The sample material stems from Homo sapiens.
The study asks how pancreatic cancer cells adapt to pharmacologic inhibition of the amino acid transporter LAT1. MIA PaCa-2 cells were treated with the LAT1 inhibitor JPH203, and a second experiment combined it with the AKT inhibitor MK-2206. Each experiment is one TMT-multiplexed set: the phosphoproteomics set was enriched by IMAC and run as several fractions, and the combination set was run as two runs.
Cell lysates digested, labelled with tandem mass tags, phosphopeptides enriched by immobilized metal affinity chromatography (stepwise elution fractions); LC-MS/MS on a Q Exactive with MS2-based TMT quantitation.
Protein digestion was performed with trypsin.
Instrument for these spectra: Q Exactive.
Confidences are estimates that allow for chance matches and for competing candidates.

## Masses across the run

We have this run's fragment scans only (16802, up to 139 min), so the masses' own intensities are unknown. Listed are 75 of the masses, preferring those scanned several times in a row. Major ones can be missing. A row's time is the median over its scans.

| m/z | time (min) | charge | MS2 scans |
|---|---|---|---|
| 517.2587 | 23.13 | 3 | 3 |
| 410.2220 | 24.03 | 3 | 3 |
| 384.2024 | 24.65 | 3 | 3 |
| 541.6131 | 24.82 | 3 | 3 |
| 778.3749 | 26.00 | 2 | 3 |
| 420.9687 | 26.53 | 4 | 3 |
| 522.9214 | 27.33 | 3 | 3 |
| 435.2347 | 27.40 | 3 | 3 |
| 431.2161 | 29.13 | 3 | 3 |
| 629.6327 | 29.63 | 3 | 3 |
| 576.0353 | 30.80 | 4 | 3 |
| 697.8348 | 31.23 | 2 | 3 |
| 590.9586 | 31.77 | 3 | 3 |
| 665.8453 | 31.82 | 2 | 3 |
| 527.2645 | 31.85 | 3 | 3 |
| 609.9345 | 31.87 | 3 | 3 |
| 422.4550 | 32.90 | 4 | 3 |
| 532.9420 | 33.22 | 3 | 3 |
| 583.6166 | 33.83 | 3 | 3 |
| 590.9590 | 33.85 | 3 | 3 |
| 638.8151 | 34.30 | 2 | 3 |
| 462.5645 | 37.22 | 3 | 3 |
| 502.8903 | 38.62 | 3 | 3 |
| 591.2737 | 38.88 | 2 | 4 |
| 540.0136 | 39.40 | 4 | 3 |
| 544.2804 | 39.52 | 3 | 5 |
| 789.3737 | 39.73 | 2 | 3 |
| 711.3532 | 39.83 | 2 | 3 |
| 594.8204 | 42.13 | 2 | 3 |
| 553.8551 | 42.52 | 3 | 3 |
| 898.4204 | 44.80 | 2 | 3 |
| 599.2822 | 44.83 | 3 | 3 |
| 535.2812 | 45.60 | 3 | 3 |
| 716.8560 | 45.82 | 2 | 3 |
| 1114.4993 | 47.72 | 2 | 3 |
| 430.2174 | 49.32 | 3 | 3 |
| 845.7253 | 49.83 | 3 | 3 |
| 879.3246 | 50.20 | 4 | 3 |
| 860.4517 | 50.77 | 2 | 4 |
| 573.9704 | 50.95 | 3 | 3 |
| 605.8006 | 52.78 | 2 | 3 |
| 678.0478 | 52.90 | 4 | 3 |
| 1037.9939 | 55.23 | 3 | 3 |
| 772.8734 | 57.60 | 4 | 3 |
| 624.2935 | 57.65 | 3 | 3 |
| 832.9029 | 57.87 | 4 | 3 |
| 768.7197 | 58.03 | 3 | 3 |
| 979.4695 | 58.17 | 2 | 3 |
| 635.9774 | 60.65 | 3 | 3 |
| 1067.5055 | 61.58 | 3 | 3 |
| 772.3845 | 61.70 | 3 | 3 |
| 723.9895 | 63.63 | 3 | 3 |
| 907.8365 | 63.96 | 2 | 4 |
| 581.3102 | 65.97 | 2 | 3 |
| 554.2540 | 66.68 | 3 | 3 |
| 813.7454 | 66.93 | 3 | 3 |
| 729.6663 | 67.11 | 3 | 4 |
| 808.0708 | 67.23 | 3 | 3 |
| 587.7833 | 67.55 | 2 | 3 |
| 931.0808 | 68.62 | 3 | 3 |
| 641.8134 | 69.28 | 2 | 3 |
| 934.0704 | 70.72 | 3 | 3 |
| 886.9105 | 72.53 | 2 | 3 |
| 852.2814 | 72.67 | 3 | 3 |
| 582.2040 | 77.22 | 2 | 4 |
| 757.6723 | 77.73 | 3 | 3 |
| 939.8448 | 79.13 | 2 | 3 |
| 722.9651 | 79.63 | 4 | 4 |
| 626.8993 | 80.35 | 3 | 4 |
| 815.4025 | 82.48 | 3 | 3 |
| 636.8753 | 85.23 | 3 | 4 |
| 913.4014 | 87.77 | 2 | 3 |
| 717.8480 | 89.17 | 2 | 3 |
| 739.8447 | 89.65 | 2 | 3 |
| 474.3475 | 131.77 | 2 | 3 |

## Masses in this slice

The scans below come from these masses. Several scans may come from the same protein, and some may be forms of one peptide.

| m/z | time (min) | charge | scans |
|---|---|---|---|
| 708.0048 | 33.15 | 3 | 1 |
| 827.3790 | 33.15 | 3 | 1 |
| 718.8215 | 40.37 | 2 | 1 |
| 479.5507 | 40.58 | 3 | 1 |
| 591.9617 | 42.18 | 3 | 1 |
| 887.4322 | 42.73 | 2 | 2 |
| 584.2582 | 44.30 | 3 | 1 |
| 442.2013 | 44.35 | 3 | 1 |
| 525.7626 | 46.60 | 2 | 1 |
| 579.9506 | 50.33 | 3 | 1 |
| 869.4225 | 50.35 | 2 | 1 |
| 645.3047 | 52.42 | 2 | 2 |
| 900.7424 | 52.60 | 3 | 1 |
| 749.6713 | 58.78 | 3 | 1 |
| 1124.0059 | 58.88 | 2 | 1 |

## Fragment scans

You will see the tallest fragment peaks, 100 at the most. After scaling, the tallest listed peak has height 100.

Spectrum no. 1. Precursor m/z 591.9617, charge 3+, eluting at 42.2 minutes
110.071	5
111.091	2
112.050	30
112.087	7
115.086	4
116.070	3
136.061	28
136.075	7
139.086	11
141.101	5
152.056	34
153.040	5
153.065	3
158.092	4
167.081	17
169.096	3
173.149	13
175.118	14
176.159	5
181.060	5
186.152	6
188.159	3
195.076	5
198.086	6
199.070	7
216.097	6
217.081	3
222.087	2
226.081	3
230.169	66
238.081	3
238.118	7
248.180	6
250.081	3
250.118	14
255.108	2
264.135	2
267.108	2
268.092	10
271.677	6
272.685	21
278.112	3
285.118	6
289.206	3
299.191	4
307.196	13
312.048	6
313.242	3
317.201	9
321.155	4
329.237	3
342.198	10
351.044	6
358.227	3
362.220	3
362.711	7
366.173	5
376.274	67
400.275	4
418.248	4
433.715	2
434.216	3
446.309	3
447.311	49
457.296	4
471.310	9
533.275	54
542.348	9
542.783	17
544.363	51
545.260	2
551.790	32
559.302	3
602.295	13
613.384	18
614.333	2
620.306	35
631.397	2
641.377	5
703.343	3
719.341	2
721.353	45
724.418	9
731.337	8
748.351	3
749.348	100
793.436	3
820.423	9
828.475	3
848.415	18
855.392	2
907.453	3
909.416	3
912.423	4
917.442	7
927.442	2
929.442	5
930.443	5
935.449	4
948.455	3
Top hit: (tmt)-STDSEVSQS(ph)PAK(tmt)
Certainty: high
Labelled peaks: 376.274: y1 | 447.311: y2 | 544.363: y3 | 272.685: y3^2 | 317.201: b1 | 418.248: b2 | 533.275: b3 | 620.306: b4 | 749.348: b5 | 848.415: b6 | 935.449: b7 | 613.384: y4-98 | 307.196: y4-98^2 | 828.475: y6-98 | 909.416: y6-17 | 602.295: b4-18 | 731.337: b5-18 | 917.442: b7-18 | 289.206: a1 | 721.353: a5 | 820.423: a6 | 907.453: a7 | 559.302: parent-98^3 | 141.101: internal PA-28 | 169.096: internal PA | 198.086: internal SQ-18 | 199.070: internal TD-18 | 216.097: internal SQ | 217.081: internal TD | 230.169: whole tag

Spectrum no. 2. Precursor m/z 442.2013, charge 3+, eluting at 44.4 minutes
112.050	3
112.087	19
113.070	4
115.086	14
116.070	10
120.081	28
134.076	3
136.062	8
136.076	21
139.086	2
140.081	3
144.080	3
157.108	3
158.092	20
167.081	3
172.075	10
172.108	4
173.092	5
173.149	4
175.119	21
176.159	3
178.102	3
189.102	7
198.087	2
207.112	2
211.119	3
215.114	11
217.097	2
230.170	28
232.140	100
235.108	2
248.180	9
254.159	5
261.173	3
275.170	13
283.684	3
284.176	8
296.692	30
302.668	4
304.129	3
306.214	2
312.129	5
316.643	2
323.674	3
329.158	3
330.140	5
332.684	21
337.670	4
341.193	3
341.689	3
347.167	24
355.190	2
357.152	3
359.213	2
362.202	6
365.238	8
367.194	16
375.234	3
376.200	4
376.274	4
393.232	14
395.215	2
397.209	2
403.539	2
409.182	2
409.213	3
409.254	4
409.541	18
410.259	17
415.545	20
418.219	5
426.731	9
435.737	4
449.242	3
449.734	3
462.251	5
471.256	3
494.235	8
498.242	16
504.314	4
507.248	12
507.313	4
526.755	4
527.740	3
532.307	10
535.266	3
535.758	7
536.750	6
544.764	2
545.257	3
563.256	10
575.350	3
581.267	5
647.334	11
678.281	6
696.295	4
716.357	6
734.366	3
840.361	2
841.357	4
Top hit: (tmt)-YRDS(ph)FDGR
Certainty: high
Labelled peaks: 175.119: y1 | 232.140: y2 | 347.167: y3 | 494.235: y4 | 393.232: b1 | 275.170: b2^2 | 332.684: b3^2 | 157.108: y1-18 | 158.092: y1-17 | 215.114: y2-17 | 329.158: y3-18 | 330.140: y3-17 | 563.256: y5-98 | 678.281: y6-98 | 532.307: b2-17 | 647.334: b3-17 | 367.194: b4-98^2 | 498.242: b6-98^2 | 526.755: b7-98^2 | 365.238: a1 | 409.541: parent-98^3 | 112.087: immonium R-17 | 120.081: immonium F | 136.076: immonium Y | 230.170: whole tag

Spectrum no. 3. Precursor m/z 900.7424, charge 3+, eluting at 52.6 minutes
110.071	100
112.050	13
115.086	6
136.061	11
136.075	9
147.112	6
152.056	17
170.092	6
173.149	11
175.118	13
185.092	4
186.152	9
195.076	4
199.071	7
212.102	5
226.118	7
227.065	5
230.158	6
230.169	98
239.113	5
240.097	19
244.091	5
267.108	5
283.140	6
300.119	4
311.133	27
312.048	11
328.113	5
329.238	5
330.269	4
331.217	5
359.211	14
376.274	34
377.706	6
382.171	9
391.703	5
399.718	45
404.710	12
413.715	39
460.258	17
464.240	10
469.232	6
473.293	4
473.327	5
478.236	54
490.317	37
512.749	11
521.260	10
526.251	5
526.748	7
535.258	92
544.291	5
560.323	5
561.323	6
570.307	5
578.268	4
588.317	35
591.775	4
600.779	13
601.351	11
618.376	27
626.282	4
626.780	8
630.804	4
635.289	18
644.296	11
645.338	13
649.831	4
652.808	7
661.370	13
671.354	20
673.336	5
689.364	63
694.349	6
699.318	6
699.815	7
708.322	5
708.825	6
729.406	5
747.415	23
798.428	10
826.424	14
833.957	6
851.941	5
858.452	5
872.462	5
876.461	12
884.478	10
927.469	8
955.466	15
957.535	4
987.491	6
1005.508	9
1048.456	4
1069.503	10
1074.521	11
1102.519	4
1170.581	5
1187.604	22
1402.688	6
Top hit: (tmt)-ETQTHENMSQLS(ph)EEEQNK(tmt)
Certainty: fairly high
Alternative assignments: (tmt)-ETQTHENMS(ph)QLSEEEQNK(tmt), very low
The site of the modification is ambiguous.
Labelled peaks under the best match: 376.274: y1 | 490.317: y2 | 618.376: y3 | 747.415: y4 | 876.461: y5 | 1005.508: y6 | 359.211: b1 | 460.258: b2 | 588.317: b3 | 689.364: b4 | 826.424: b5 | 413.715: b5^2 | 955.466: b6 | 478.236: b6^2 | 1069.503: b7 | 535.258: b7^2 | 600.779: b8^2 | 644.296: b9^2 | 708.322: b10^2 | 473.293: y2-17 | 601.351: y3-17 | 729.406: y4-18 | 858.452: y5-18 | 987.491: y6-18 | 1074.521: y7-98 | 1187.604: y8-98 | 1402.688: y10-98 | 570.307: b3-18 | 671.354: b4-18 | 404.710: b5-18^2 | 469.232: b6-18^2 | 526.251: b7-18^2 | 526.748: b7-17^2 | 591.775: b8-18^2 | 635.289: b9-18^2 | 699.318: b10-18^2 | 699.815: b10-17^2 | 331.217: a1 | 560.323: a3 | 661.370: a4 | 798.428: a5 | 927.469: a6 | 239.113: internal TH | 244.091: internal EN | 267.108: internal HE | 110.071: immonium H | 230.169: whole tag | 708.825: b10^2 M+1

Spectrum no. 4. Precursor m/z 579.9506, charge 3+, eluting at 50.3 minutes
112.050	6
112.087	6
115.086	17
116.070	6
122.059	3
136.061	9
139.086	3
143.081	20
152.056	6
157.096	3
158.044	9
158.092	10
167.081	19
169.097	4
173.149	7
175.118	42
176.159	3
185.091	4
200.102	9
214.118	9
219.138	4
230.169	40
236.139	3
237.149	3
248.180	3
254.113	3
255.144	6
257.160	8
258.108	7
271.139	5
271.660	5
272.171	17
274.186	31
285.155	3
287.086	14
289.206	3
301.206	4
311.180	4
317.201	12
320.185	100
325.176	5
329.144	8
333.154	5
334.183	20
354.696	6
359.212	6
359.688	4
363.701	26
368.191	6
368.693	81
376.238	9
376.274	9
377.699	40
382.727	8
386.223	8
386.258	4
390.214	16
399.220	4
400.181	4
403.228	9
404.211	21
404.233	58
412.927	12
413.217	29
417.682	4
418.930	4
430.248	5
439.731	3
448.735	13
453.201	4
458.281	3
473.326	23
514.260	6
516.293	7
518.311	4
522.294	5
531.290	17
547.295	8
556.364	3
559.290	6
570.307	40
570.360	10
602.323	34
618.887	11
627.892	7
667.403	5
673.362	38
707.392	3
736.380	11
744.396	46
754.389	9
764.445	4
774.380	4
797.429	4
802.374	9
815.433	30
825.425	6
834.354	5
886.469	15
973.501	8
Top hit: (tmt)-SSPS(ph)PSAAAAAQEVR
Certainty: high
Labelled peaks: 175.118: y1 | 274.186: y2 | 403.228: y3 | 531.290: y4 | 602.323: y5 | 673.362: y6 | 744.396: y7 | 815.433: y8 | 886.469: y9 | 973.501: y10 | 317.201: b1 | 404.233: b2 | 158.092: y1-17 | 257.160: y2-17 | 514.260: y4-17 | 797.429: y8-18 | 399.220: y8-18^2 | 386.223: b2-18 | 570.307: b4-98 | 754.389: b6-98 | 834.354: b6-18 | 825.425: b7-98 | 289.206: a1 | 376.238: a2 | 214.118: internal AAA | 271.139: internal AAQ | 285.155: internal AAAA | 329.144: internal AQE | 400.181: internal AAQE | 112.087: immonium R-17 | 230.169: whole tag

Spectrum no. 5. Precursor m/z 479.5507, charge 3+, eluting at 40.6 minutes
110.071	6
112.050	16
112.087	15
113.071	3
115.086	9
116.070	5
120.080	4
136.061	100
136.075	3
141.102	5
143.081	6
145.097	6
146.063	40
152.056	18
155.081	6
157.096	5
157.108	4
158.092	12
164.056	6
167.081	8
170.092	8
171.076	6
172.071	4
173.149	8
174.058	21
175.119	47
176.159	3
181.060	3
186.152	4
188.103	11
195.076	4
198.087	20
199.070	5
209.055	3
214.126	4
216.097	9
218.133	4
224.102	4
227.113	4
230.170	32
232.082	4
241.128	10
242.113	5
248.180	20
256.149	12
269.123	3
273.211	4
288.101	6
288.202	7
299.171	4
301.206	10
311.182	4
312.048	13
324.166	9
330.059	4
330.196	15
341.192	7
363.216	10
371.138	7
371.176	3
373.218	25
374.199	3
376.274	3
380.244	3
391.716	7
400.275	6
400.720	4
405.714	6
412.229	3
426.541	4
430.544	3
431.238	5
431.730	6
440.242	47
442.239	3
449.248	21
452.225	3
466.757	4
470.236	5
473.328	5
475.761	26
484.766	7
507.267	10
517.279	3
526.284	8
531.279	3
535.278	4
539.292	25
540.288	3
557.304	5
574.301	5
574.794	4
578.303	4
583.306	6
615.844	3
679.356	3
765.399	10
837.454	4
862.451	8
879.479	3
Top hit: (ac)-MNTAPS(ph)RPSPTR
Certainty: low
Alternative assignments: (ac)-MNTAPSRPS(ph)PTR, low; (ac)-MNT(ph)APSRPSPTR, very low
The site of the modification is ambiguous.
Labelled peaks under the best match: 175.119: y1 | 373.218: y3 | 557.304: y5 | 174.058: b1 | 288.101: b2 | 157.108: y1-18 | 158.092: y1-17 | 442.239: y4-18 | 539.292: y5-18 | 391.716: y7-98^2 | 879.479: y8-98 | 440.242: y8-98^2 | 475.761: y9-98^2 | 526.284: y10-98^2 | 583.306: y11-98^2 | 371.138: b3-18 | 146.063: a1 | 341.192: internal RPS | 112.087: immonium R-17

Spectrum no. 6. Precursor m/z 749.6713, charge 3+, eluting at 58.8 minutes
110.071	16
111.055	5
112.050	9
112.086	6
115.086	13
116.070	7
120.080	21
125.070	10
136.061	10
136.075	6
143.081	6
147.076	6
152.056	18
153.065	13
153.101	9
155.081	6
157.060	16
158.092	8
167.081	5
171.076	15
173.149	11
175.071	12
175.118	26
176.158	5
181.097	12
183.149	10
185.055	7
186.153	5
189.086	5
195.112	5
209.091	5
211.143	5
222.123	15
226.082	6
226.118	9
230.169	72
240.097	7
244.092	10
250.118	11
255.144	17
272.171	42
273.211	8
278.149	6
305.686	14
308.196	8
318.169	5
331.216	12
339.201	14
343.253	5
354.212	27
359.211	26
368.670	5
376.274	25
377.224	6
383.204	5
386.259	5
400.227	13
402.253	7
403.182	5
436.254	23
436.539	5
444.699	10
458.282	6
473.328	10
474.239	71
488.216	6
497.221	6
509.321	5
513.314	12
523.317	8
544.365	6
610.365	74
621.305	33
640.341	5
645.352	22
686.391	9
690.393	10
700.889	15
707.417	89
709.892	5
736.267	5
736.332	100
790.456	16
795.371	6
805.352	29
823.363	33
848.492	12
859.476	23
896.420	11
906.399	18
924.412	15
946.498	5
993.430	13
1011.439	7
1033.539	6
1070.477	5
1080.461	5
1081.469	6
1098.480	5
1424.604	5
Top hit: (tmt)-EDFDSTSSSSST(ph)PPLQPR
Certainty: fairly high
Alternative assignments: (tmt)-EDFDSTSSSSS(ph)TPPLQPR, very low; (tmt)-EDFDSTSSSS(ph)STPPLQPR, very low
The site of the modification is ambiguous.
Labelled peaks under the best match: 175.118: y1 | 272.171: y2 | 400.227: y3 | 513.314: y4 | 610.365: y5 | 305.686: y5^2 | 707.417: y6 | 354.212: y6^2 | 359.211: b1 | 474.239: b2 | 621.305: b3 | 736.332: b4 | 823.363: b5 | 924.412: b6 | 1011.439: b7 | 1098.480: b8 | 158.092: y1-17 | 255.144: y2-17 | 383.204: y3-17 | 690.393: y6-17 | 790.456: y7-98 | 805.352: b5-18 | 906.399: b6-18 | 993.430: b7-18 | 1080.461: b8-18 | 331.216: a1 | 795.371: a5 | 896.420: a6 | 1070.477: a8 | 147.076: internal SS-28 | 157.060: internal SS-18 | 171.076: internal ST-18 | 175.071: internal SS | 183.149: internal PL-28 | 189.086: internal ST | 195.112: internal PP | 211.143: internal PL | 226.118: internal QP | 308.196: internal PPL | 339.201: internal PLQ | 436.254: internal PPLQ | 112.086: immonium R-17 | 120.080: immonium F | 230.169: whole tag | 1081.469: b8-18 M+1

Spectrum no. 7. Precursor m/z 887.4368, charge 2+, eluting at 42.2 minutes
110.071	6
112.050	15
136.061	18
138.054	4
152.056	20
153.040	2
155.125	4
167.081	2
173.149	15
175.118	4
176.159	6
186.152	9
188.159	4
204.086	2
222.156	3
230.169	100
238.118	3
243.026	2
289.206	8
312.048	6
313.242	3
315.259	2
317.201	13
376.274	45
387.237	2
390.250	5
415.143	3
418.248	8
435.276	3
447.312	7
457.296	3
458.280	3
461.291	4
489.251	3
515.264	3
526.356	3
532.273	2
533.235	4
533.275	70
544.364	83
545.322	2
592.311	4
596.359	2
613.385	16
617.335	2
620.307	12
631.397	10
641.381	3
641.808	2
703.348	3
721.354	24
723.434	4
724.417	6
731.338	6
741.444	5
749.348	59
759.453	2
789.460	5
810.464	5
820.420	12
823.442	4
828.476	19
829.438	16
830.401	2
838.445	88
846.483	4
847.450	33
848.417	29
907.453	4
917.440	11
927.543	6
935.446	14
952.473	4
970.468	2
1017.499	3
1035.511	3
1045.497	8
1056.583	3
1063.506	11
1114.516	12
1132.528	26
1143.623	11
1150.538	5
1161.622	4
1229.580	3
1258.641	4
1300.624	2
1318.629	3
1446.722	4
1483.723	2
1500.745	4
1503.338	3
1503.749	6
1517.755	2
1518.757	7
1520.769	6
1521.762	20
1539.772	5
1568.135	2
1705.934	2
The same neutral mass as scan 1, at another charge and at about the same time. The peaks in common include that scan's b3, b4, b5, b6, b7, y1, y2 and y3.
Top hit: (tmt)-STDSEVSQS(ph)PAK(tmt)
Certainty: fairly high
Labelled peaks: 376.274: y1 | 447.312: y2 | 544.364: y3 | 317.201: b1 | 418.248: b2 | 533.275: b3 | 620.307: b4 | 749.348: b5 | 848.417: b6 | 935.446: b7 | 1063.506: b8 | 526.356: y3-18 | 613.385: y4-98 | 741.444: y5-98 | 828.476: y6-98 | 927.543: y7-98 | 1056.583: y8-98 | 1143.623: y9-98 | 1258.641: y10-98 | 515.264: b3-18 | 731.338: b5-18 | 830.401: b6-18 | 917.440: b7-18 | 1045.497: b8-18 | 1132.528: b9-98 | 1229.580: b10-98 | 1300.624: b11-98 | 289.206: a1 | 390.250: a2 | 592.311: a4 | 721.354: a5 | 820.420: a6 | 907.453: a7 | 1035.511: a8 | 838.445: parent-98^2 | 230.169: whole tag

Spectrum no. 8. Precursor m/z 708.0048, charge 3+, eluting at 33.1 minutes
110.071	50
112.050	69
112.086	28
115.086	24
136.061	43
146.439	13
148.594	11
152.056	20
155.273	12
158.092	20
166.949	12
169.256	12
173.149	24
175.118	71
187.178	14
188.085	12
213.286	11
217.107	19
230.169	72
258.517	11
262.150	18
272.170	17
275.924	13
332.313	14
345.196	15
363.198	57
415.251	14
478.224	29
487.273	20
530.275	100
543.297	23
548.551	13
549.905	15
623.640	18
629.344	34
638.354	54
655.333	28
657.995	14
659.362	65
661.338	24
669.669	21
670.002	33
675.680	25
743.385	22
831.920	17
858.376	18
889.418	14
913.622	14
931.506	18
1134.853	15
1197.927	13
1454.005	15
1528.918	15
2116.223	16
Top hit: (tmt)-GGADVNIRHS(ph)GRDDTSR
Certainty: high
Labelled peaks: 175.118: y1 | 262.150: y2 | 363.198: y3 | 478.224: y4 | 415.251: b3 | 530.275: b4 | 629.344: b5 | 743.385: b6 | 158.092: y1-17 | 110.071: immonium H | 112.086: immonium R-17 | 230.169: whole tag

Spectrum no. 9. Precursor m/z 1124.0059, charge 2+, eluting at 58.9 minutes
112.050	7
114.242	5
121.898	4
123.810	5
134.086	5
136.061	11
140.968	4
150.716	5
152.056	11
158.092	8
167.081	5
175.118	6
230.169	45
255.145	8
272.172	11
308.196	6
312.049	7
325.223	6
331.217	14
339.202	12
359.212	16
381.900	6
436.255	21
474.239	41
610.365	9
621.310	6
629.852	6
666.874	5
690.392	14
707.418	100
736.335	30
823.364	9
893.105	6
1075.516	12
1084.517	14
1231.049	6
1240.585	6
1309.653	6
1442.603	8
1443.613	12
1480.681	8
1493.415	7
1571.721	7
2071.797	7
Top hit: (tmt)-EDFDSTSSSSST(ph)PPLQPR
Certainty: very low
Alternative assignments: (tmt)-EDFDSTS(ph)SSSSTPPLQPR, very low; (tmt)-EDFDSTSSSSS(ph)TPPLQPR, very low; (tmt)-EDFDST(ph)SSSSSTPPLQPR, very low
The site of the modification is ambiguous.
Labelled peaks under the best match: 175.118: y1 | 272.172: y2 | 610.365: y5 | 707.418: y6 | 359.212: b1 | 474.239: b2 | 621.310: b3 | 736.335: b4 | 823.364: b5 | 158.092: y1-17 | 255.145: y2-17 | 690.392: y6-17 | 1442.603: b12-98 | 331.217: a1 | 308.196: internal PPL | 339.202: internal PLQ | 436.255: internal PPLQ | 230.169: whole tag | 1443.613: b12-98 M+1

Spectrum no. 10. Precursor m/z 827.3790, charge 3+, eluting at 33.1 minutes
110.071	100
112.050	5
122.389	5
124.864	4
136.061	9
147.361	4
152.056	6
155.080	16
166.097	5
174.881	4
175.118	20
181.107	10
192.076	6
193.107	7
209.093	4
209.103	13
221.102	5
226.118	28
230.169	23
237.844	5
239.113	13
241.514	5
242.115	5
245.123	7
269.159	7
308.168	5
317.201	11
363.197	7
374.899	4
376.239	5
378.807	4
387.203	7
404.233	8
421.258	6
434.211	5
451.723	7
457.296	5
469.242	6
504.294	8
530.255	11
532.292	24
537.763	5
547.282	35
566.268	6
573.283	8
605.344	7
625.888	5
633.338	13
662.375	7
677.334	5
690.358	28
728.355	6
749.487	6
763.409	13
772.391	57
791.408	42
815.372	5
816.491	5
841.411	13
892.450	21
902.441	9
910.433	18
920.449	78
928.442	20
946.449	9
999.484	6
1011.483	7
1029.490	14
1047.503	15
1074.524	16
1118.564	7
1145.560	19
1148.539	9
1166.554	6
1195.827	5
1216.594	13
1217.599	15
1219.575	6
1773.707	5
Top hit: (tmt)-SSQTGTEPGAAHTSS(ph)PQPSTSR
Certainty: fairly high
Labelled peaks: 175.118: y1 | 363.197: y3 | 547.282: y5 | 772.391: y7 | 317.201: b1 | 404.233: b2 | 532.292: b3 | 633.338: b4 | 690.358: b5 | 791.408: b6 | 920.449: b7 | 1074.524: b9 | 1145.560: b10 | 1216.594: b11 | 677.334: b12^2 | 245.123: y2-17 | 530.255: y5-17 | 841.411: y8-98 | 928.442: y9-98 | 1029.490: y10-98 | 1166.554: y11-98 | 902.441: b7-18 | 999.484: b8-18 | 376.239: a2 | 504.294: a3 | 605.344: a4 | 763.409: a6 | 892.450: a7 | 155.080: internal PG | 181.107: internal AH-28 | 209.103: internal AH | 221.102: internal HT-18 | 226.118: internal PQ | 239.113: internal HT | 434.211: internal PGAAH | 110.071: immonium H | 230.169: whole tag | 1217.599: b11 M+1

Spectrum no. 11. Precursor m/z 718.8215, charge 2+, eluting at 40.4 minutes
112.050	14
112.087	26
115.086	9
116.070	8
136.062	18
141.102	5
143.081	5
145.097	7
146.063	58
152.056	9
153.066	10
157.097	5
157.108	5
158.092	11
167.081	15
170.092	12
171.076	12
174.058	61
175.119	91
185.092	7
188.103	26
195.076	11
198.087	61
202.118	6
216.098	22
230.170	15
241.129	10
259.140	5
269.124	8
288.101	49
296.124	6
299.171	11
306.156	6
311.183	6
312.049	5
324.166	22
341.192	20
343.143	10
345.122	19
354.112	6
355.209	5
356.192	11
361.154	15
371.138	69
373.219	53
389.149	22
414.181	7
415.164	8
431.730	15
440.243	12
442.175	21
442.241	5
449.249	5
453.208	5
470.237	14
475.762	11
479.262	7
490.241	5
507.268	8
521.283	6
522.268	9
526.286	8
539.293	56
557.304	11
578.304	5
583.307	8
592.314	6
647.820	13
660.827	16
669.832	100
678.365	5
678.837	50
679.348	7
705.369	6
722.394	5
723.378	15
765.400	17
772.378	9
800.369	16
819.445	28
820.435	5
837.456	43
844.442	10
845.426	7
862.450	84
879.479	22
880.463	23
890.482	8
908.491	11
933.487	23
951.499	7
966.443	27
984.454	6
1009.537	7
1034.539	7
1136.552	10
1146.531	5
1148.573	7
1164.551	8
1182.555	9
Top hit: (ac)-MNTAPSRPS(ph)PTR
Certainty: high
Labelled peaks: 175.119: y1 | 373.219: y3 | 174.058: b1 | 288.101: b2 | 389.149: b3 | 800.369: b7 | 157.108: y1-18 | 158.092: y1-17 | 259.140: y2-17 | 355.209: y3-18 | 356.192: y3-17 | 442.241: y4-98 | 539.293: y5-98 | 879.479: y8-98 | 440.243: y8-98^2 | 475.762: y9-98^2 | 526.286: y10-98^2 | 583.307: y11-98^2 | 371.138: b3-18 | 442.175: b4-18 | 966.443: b9-98 | 1164.551: b11-98 | 146.063: a1 | 361.154: a3 | 772.378: a7 | 669.832: parent-98^2 | 157.097: internal PS-28 | 167.081: internal PS-18 | 185.092: internal PS | 188.103: internal NT-28 | 198.087: internal NT-18 | 216.098: internal NT | 341.192: internal PSR | 112.087: immonium R-17

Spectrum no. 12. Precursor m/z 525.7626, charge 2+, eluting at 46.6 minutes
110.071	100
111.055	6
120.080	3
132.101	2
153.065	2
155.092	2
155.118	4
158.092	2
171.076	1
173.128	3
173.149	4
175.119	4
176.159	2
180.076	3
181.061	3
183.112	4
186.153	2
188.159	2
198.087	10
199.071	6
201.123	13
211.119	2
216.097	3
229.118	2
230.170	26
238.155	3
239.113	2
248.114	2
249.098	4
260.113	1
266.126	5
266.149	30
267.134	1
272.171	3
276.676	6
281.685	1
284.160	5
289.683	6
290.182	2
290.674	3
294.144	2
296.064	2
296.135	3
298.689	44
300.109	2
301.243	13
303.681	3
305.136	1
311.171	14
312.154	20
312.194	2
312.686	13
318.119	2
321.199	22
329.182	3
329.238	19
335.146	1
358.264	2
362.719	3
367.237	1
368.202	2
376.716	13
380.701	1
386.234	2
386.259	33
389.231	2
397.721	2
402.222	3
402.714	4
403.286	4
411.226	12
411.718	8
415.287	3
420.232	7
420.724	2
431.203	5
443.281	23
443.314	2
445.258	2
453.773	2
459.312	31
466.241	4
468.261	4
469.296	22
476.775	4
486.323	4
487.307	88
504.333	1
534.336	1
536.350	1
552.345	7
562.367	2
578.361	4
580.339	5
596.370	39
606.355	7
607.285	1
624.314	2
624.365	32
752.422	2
Top hit: (tmt)-VGTHQS(ph)L
Certainty: high
Labelled peaks: 132.101: y1 | 329.238: b1 | 386.259: b2 | 487.307: b3 | 624.365: b4 | 312.686: b4^2 | 752.422: b5 | 376.716: b5^2 | 201.123: y2-98 | 329.182: y3-98 | 466.241: y4-98 | 624.314: y6-98 | 469.296: b3-18 | 606.355: b4-18 | 303.681: b4-18^2 | 368.202: b5-17^2 | 411.226: b6-98^2 | 301.243: a1 | 358.264: a2 | 459.312: a3 | 596.370: a4 | 476.775: parent-98^2 | 211.119: internal TH-28 | 239.113: internal TH | 266.126: internal HQ | 296.064: internal QS(ph) | 296.135: internal GTH | 110.071: immonium H | 230.170: whole tag

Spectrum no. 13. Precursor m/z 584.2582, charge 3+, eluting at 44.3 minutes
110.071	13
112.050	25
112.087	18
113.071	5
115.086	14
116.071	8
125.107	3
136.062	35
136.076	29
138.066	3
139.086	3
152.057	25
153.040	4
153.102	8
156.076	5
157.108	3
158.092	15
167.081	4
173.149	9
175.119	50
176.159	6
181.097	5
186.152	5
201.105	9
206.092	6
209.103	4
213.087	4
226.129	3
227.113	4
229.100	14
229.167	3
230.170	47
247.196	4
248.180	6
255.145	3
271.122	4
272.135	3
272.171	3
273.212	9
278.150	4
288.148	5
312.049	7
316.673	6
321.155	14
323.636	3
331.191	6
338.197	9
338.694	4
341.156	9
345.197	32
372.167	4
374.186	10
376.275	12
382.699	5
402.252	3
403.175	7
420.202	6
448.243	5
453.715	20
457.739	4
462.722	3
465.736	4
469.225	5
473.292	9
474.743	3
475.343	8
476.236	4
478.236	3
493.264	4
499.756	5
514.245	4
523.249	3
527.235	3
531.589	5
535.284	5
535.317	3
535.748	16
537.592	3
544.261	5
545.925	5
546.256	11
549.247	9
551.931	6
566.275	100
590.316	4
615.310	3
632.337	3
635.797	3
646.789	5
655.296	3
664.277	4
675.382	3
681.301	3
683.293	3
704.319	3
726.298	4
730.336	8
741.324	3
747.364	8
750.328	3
Top hit: (tmt)-DMRDS(ph)RDPMYR
Certainty: high
Labelled peaks: 175.119: y1 | 469.225: y3 | 566.275: y4 | 681.301: y5 | 341.156: y5^2 | 345.197: b1 | 476.236: b2 | 632.337: b3 | 316.673: b3^2 | 747.364: b4 | 374.186: b4^2 | 157.108: y1-18 | 158.092: y1-17 | 321.155: y2-17 | 549.247: y4-17 | 664.277: y5-17 | 453.715: y7-98^2 | 615.310: b3-17 | 730.336: b4-17 | 544.261: b7-98^2 | 448.243: a2 | 403.175: internal MRD | 112.087: immonium R-17 | 136.076: immonium Y | 230.170: whole tag

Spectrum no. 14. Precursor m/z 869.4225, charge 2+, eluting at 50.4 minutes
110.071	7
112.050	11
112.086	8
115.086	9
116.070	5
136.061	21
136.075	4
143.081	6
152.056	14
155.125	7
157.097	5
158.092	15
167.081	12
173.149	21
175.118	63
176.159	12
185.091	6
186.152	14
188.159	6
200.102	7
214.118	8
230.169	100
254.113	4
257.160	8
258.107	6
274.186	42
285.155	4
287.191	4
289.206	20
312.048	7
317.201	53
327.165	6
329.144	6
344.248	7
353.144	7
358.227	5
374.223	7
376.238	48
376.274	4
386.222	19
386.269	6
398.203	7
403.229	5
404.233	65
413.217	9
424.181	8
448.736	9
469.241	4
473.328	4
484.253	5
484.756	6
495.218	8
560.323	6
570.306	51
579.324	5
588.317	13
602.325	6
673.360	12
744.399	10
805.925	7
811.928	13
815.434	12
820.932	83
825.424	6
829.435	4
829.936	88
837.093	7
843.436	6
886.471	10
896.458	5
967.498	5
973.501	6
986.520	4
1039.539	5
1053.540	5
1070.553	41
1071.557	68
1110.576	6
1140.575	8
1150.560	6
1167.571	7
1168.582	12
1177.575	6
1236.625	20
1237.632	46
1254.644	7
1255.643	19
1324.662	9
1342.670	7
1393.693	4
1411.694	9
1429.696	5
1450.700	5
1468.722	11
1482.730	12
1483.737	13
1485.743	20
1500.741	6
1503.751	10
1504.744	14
Same neutral mass as scan 4, in a different charge state and at about the same time. Shared peaks include that scan's y2, y3, y5, y6, y7, y8, y9 and y10.
Top hit: (tmt)-SSPS(ph)PSAAAAAQEVR
Certainty: fairly high
Labelled peaks: 175.118: y1 | 274.186: y2 | 403.229: y3 | 602.325: y5 | 673.360: y6 | 744.399: y7 | 815.434: y8 | 886.471: y9 | 973.501: y10 | 1070.553: y11 | 317.201: b1 | 404.233: b2 | 158.092: y1-17 | 257.160: y2-17 | 1236.625: y13-98 | 386.222: b2-18 | 570.306: b4-98 | 825.424: b7-98 | 896.458: b8-98 | 967.498: b9-98 | 1237.632: b12-98 | 289.206: a1 | 376.238: a2 | 214.118: internal AAA | 285.155: internal AAAA | 327.165: internal PSAA | 329.144: internal AQE | 398.203: internal PSAAA | 469.241: internal PSAAAA | 112.086: immonium R-17 | 230.169: whole tag

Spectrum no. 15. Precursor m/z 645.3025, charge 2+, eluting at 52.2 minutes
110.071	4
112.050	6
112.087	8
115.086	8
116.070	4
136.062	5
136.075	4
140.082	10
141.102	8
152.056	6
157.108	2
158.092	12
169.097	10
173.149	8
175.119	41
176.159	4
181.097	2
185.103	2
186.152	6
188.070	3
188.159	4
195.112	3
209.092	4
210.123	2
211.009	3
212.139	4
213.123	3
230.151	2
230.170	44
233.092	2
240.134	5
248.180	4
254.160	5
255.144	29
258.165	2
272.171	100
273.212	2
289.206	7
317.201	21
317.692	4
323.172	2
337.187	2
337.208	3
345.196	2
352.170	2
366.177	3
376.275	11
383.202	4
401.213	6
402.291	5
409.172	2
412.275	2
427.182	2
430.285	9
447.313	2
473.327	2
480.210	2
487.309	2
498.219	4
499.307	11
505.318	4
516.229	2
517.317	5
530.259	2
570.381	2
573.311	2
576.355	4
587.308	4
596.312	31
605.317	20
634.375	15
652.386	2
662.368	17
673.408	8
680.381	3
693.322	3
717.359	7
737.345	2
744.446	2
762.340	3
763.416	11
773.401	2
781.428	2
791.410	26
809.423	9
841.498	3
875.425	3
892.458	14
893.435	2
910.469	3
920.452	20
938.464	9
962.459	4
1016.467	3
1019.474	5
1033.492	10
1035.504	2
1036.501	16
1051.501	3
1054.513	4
Top hit: (tmt)-SLS(ph)YEEPR
Certainty: high
Labelled peaks: 175.119: y1 | 272.171: y2 | 401.213: y3 | 530.259: y4 | 693.322: y5 | 317.201: b1 | 430.285: b2 | 157.108: y1-18 | 158.092: y1-17 | 254.160: y2-18 | 255.144: y2-17 | 383.202: y3-18 | 762.340: y6-98 | 875.425: y7-98 | 412.275: b2-18 | 499.307: b3-98 | 662.368: b4-98 | 791.410: b5-98 | 920.452: b6-98 | 289.206: a1 | 402.291: a2 | 596.312: parent-98^2 | 112.087: immonium R-17 | 136.075: immonium Y | 230.170: whole tag

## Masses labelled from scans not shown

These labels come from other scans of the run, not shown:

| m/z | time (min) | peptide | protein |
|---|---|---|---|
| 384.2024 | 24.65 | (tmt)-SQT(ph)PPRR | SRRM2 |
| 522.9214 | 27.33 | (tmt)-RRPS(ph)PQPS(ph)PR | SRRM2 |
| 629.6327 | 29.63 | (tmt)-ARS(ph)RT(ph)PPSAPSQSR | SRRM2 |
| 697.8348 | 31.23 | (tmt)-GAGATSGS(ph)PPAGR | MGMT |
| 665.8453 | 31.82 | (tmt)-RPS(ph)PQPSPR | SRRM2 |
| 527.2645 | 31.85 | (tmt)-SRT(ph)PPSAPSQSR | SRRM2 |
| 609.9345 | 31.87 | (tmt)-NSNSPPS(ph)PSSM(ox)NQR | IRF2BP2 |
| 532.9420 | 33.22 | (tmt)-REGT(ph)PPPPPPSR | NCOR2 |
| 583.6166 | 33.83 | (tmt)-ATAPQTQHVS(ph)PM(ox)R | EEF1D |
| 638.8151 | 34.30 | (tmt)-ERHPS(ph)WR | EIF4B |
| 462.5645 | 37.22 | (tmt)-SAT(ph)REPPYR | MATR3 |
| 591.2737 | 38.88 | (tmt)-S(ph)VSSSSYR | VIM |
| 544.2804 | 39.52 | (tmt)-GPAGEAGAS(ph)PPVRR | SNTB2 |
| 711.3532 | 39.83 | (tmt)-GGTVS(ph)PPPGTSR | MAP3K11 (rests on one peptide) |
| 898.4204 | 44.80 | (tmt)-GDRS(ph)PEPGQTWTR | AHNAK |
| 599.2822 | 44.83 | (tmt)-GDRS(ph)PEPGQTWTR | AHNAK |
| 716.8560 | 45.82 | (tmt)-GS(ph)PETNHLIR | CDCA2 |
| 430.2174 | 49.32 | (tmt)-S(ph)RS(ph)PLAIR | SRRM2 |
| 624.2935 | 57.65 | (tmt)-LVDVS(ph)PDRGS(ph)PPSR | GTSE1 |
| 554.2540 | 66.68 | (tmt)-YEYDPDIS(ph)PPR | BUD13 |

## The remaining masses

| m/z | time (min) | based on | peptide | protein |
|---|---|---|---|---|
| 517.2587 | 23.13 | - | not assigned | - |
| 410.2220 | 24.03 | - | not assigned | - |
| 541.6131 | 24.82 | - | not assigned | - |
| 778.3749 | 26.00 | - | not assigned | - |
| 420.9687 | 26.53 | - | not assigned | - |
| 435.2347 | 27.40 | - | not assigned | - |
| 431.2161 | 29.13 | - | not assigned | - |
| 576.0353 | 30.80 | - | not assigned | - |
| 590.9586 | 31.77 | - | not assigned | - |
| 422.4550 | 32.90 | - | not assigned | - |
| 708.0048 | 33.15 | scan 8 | (tmt)-GGADVNIRHS(ph)GRDDTSR | SNRNP70 |
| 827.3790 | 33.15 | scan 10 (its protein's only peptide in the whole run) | (tmt)-SSQTGTEPGAAHTSS(ph)PQPSTSR | AMBRA1 (rests on one peptide) |
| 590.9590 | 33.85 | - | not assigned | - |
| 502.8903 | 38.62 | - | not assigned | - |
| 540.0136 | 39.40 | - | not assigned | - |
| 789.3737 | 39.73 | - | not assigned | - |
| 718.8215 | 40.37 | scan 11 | (ac)-MNTAPSRPS(ph)PTR | NCOA5 |
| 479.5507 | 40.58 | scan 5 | (ac)-MNTAPS(ph)RPSPTR (site uncertain) | NCOA5 |
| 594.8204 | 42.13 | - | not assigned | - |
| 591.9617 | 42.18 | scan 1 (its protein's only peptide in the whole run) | (tmt)-STDSEVSQS(ph)PAK(tmt) | CNOT3 (rests on one peptide) |
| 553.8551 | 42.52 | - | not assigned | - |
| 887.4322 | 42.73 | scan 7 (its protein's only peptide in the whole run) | (tmt)-STDSEVSQS(ph)PAK(tmt) | CNOT3 (rests on one peptide) |
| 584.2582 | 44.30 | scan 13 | (tmt)-DMRDS(ph)RDPMYR | NCOA5 |
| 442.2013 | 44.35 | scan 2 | (tmt)-YRDS(ph)FDGR | NCOA5 |
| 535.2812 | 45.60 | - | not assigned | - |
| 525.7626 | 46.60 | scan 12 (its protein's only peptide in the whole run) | (tmt)-VGTHQS(ph)L | BTN2A1 (or a close relative) (rests on one peptide) |
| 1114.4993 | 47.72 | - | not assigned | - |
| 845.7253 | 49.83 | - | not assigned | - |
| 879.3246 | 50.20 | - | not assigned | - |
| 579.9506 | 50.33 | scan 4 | (tmt)-SSPS(ph)PSAAAAAQEVR | CUL4B |
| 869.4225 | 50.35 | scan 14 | (tmt)-SSPS(ph)PSAAAAAQEVR | CUL4B |
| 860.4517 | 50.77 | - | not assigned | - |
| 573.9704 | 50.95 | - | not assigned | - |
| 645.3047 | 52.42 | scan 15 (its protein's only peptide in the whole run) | (tmt)-SLS(ph)YEEPR | DCP1B (rests on one peptide) |
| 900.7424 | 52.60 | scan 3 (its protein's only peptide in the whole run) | (tmt)-ETQTHENMSQLS(ph)EEEQNK(tmt) (site uncertain) | SLC4A1AP (rests on one peptide) |
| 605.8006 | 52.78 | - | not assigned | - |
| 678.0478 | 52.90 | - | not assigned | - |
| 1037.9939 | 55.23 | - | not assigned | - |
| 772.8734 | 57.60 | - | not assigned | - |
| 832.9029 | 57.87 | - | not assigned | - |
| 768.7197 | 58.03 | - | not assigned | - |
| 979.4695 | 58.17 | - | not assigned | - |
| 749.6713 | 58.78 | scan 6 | (tmt)-EDFDSTSSSSST(ph)PPLQPR (site uncertain) | CUL4B |
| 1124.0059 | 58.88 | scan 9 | (tmt)-EDFDSTSSSSST(ph)PPLQPR (only a guess) | CUL4B, if the peptide is right |
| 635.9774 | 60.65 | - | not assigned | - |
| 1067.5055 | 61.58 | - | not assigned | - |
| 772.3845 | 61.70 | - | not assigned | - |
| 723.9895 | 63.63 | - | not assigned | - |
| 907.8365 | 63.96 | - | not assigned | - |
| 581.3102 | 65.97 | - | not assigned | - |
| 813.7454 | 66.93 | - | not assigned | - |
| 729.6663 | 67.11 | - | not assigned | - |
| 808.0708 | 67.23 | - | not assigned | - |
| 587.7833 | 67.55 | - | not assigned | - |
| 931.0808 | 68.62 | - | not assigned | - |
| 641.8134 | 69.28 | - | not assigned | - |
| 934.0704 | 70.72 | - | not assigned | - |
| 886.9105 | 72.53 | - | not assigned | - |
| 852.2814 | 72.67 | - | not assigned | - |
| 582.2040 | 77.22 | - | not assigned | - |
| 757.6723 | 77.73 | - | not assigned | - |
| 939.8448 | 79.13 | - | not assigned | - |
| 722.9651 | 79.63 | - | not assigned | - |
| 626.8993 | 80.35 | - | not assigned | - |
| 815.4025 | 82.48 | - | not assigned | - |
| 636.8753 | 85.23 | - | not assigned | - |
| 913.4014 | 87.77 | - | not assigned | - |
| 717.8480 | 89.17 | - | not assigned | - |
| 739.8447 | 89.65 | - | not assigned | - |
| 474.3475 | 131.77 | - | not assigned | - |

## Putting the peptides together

- Scans 2, 5, 11 and 13: 3 peptides of Nuclear receptor coactivator 5 (NCOA5, Q9HCD5). These scans cover residues 1-12, 112-122 and 148-155 of its 579 residues.
- Scans 4, 6 and 14: 2 peptides of Cullin-4B (CUL4B, Q13620). These scans cover residues 25-39 and 74-91 of its 913 residues. Scan 9 may belong here too.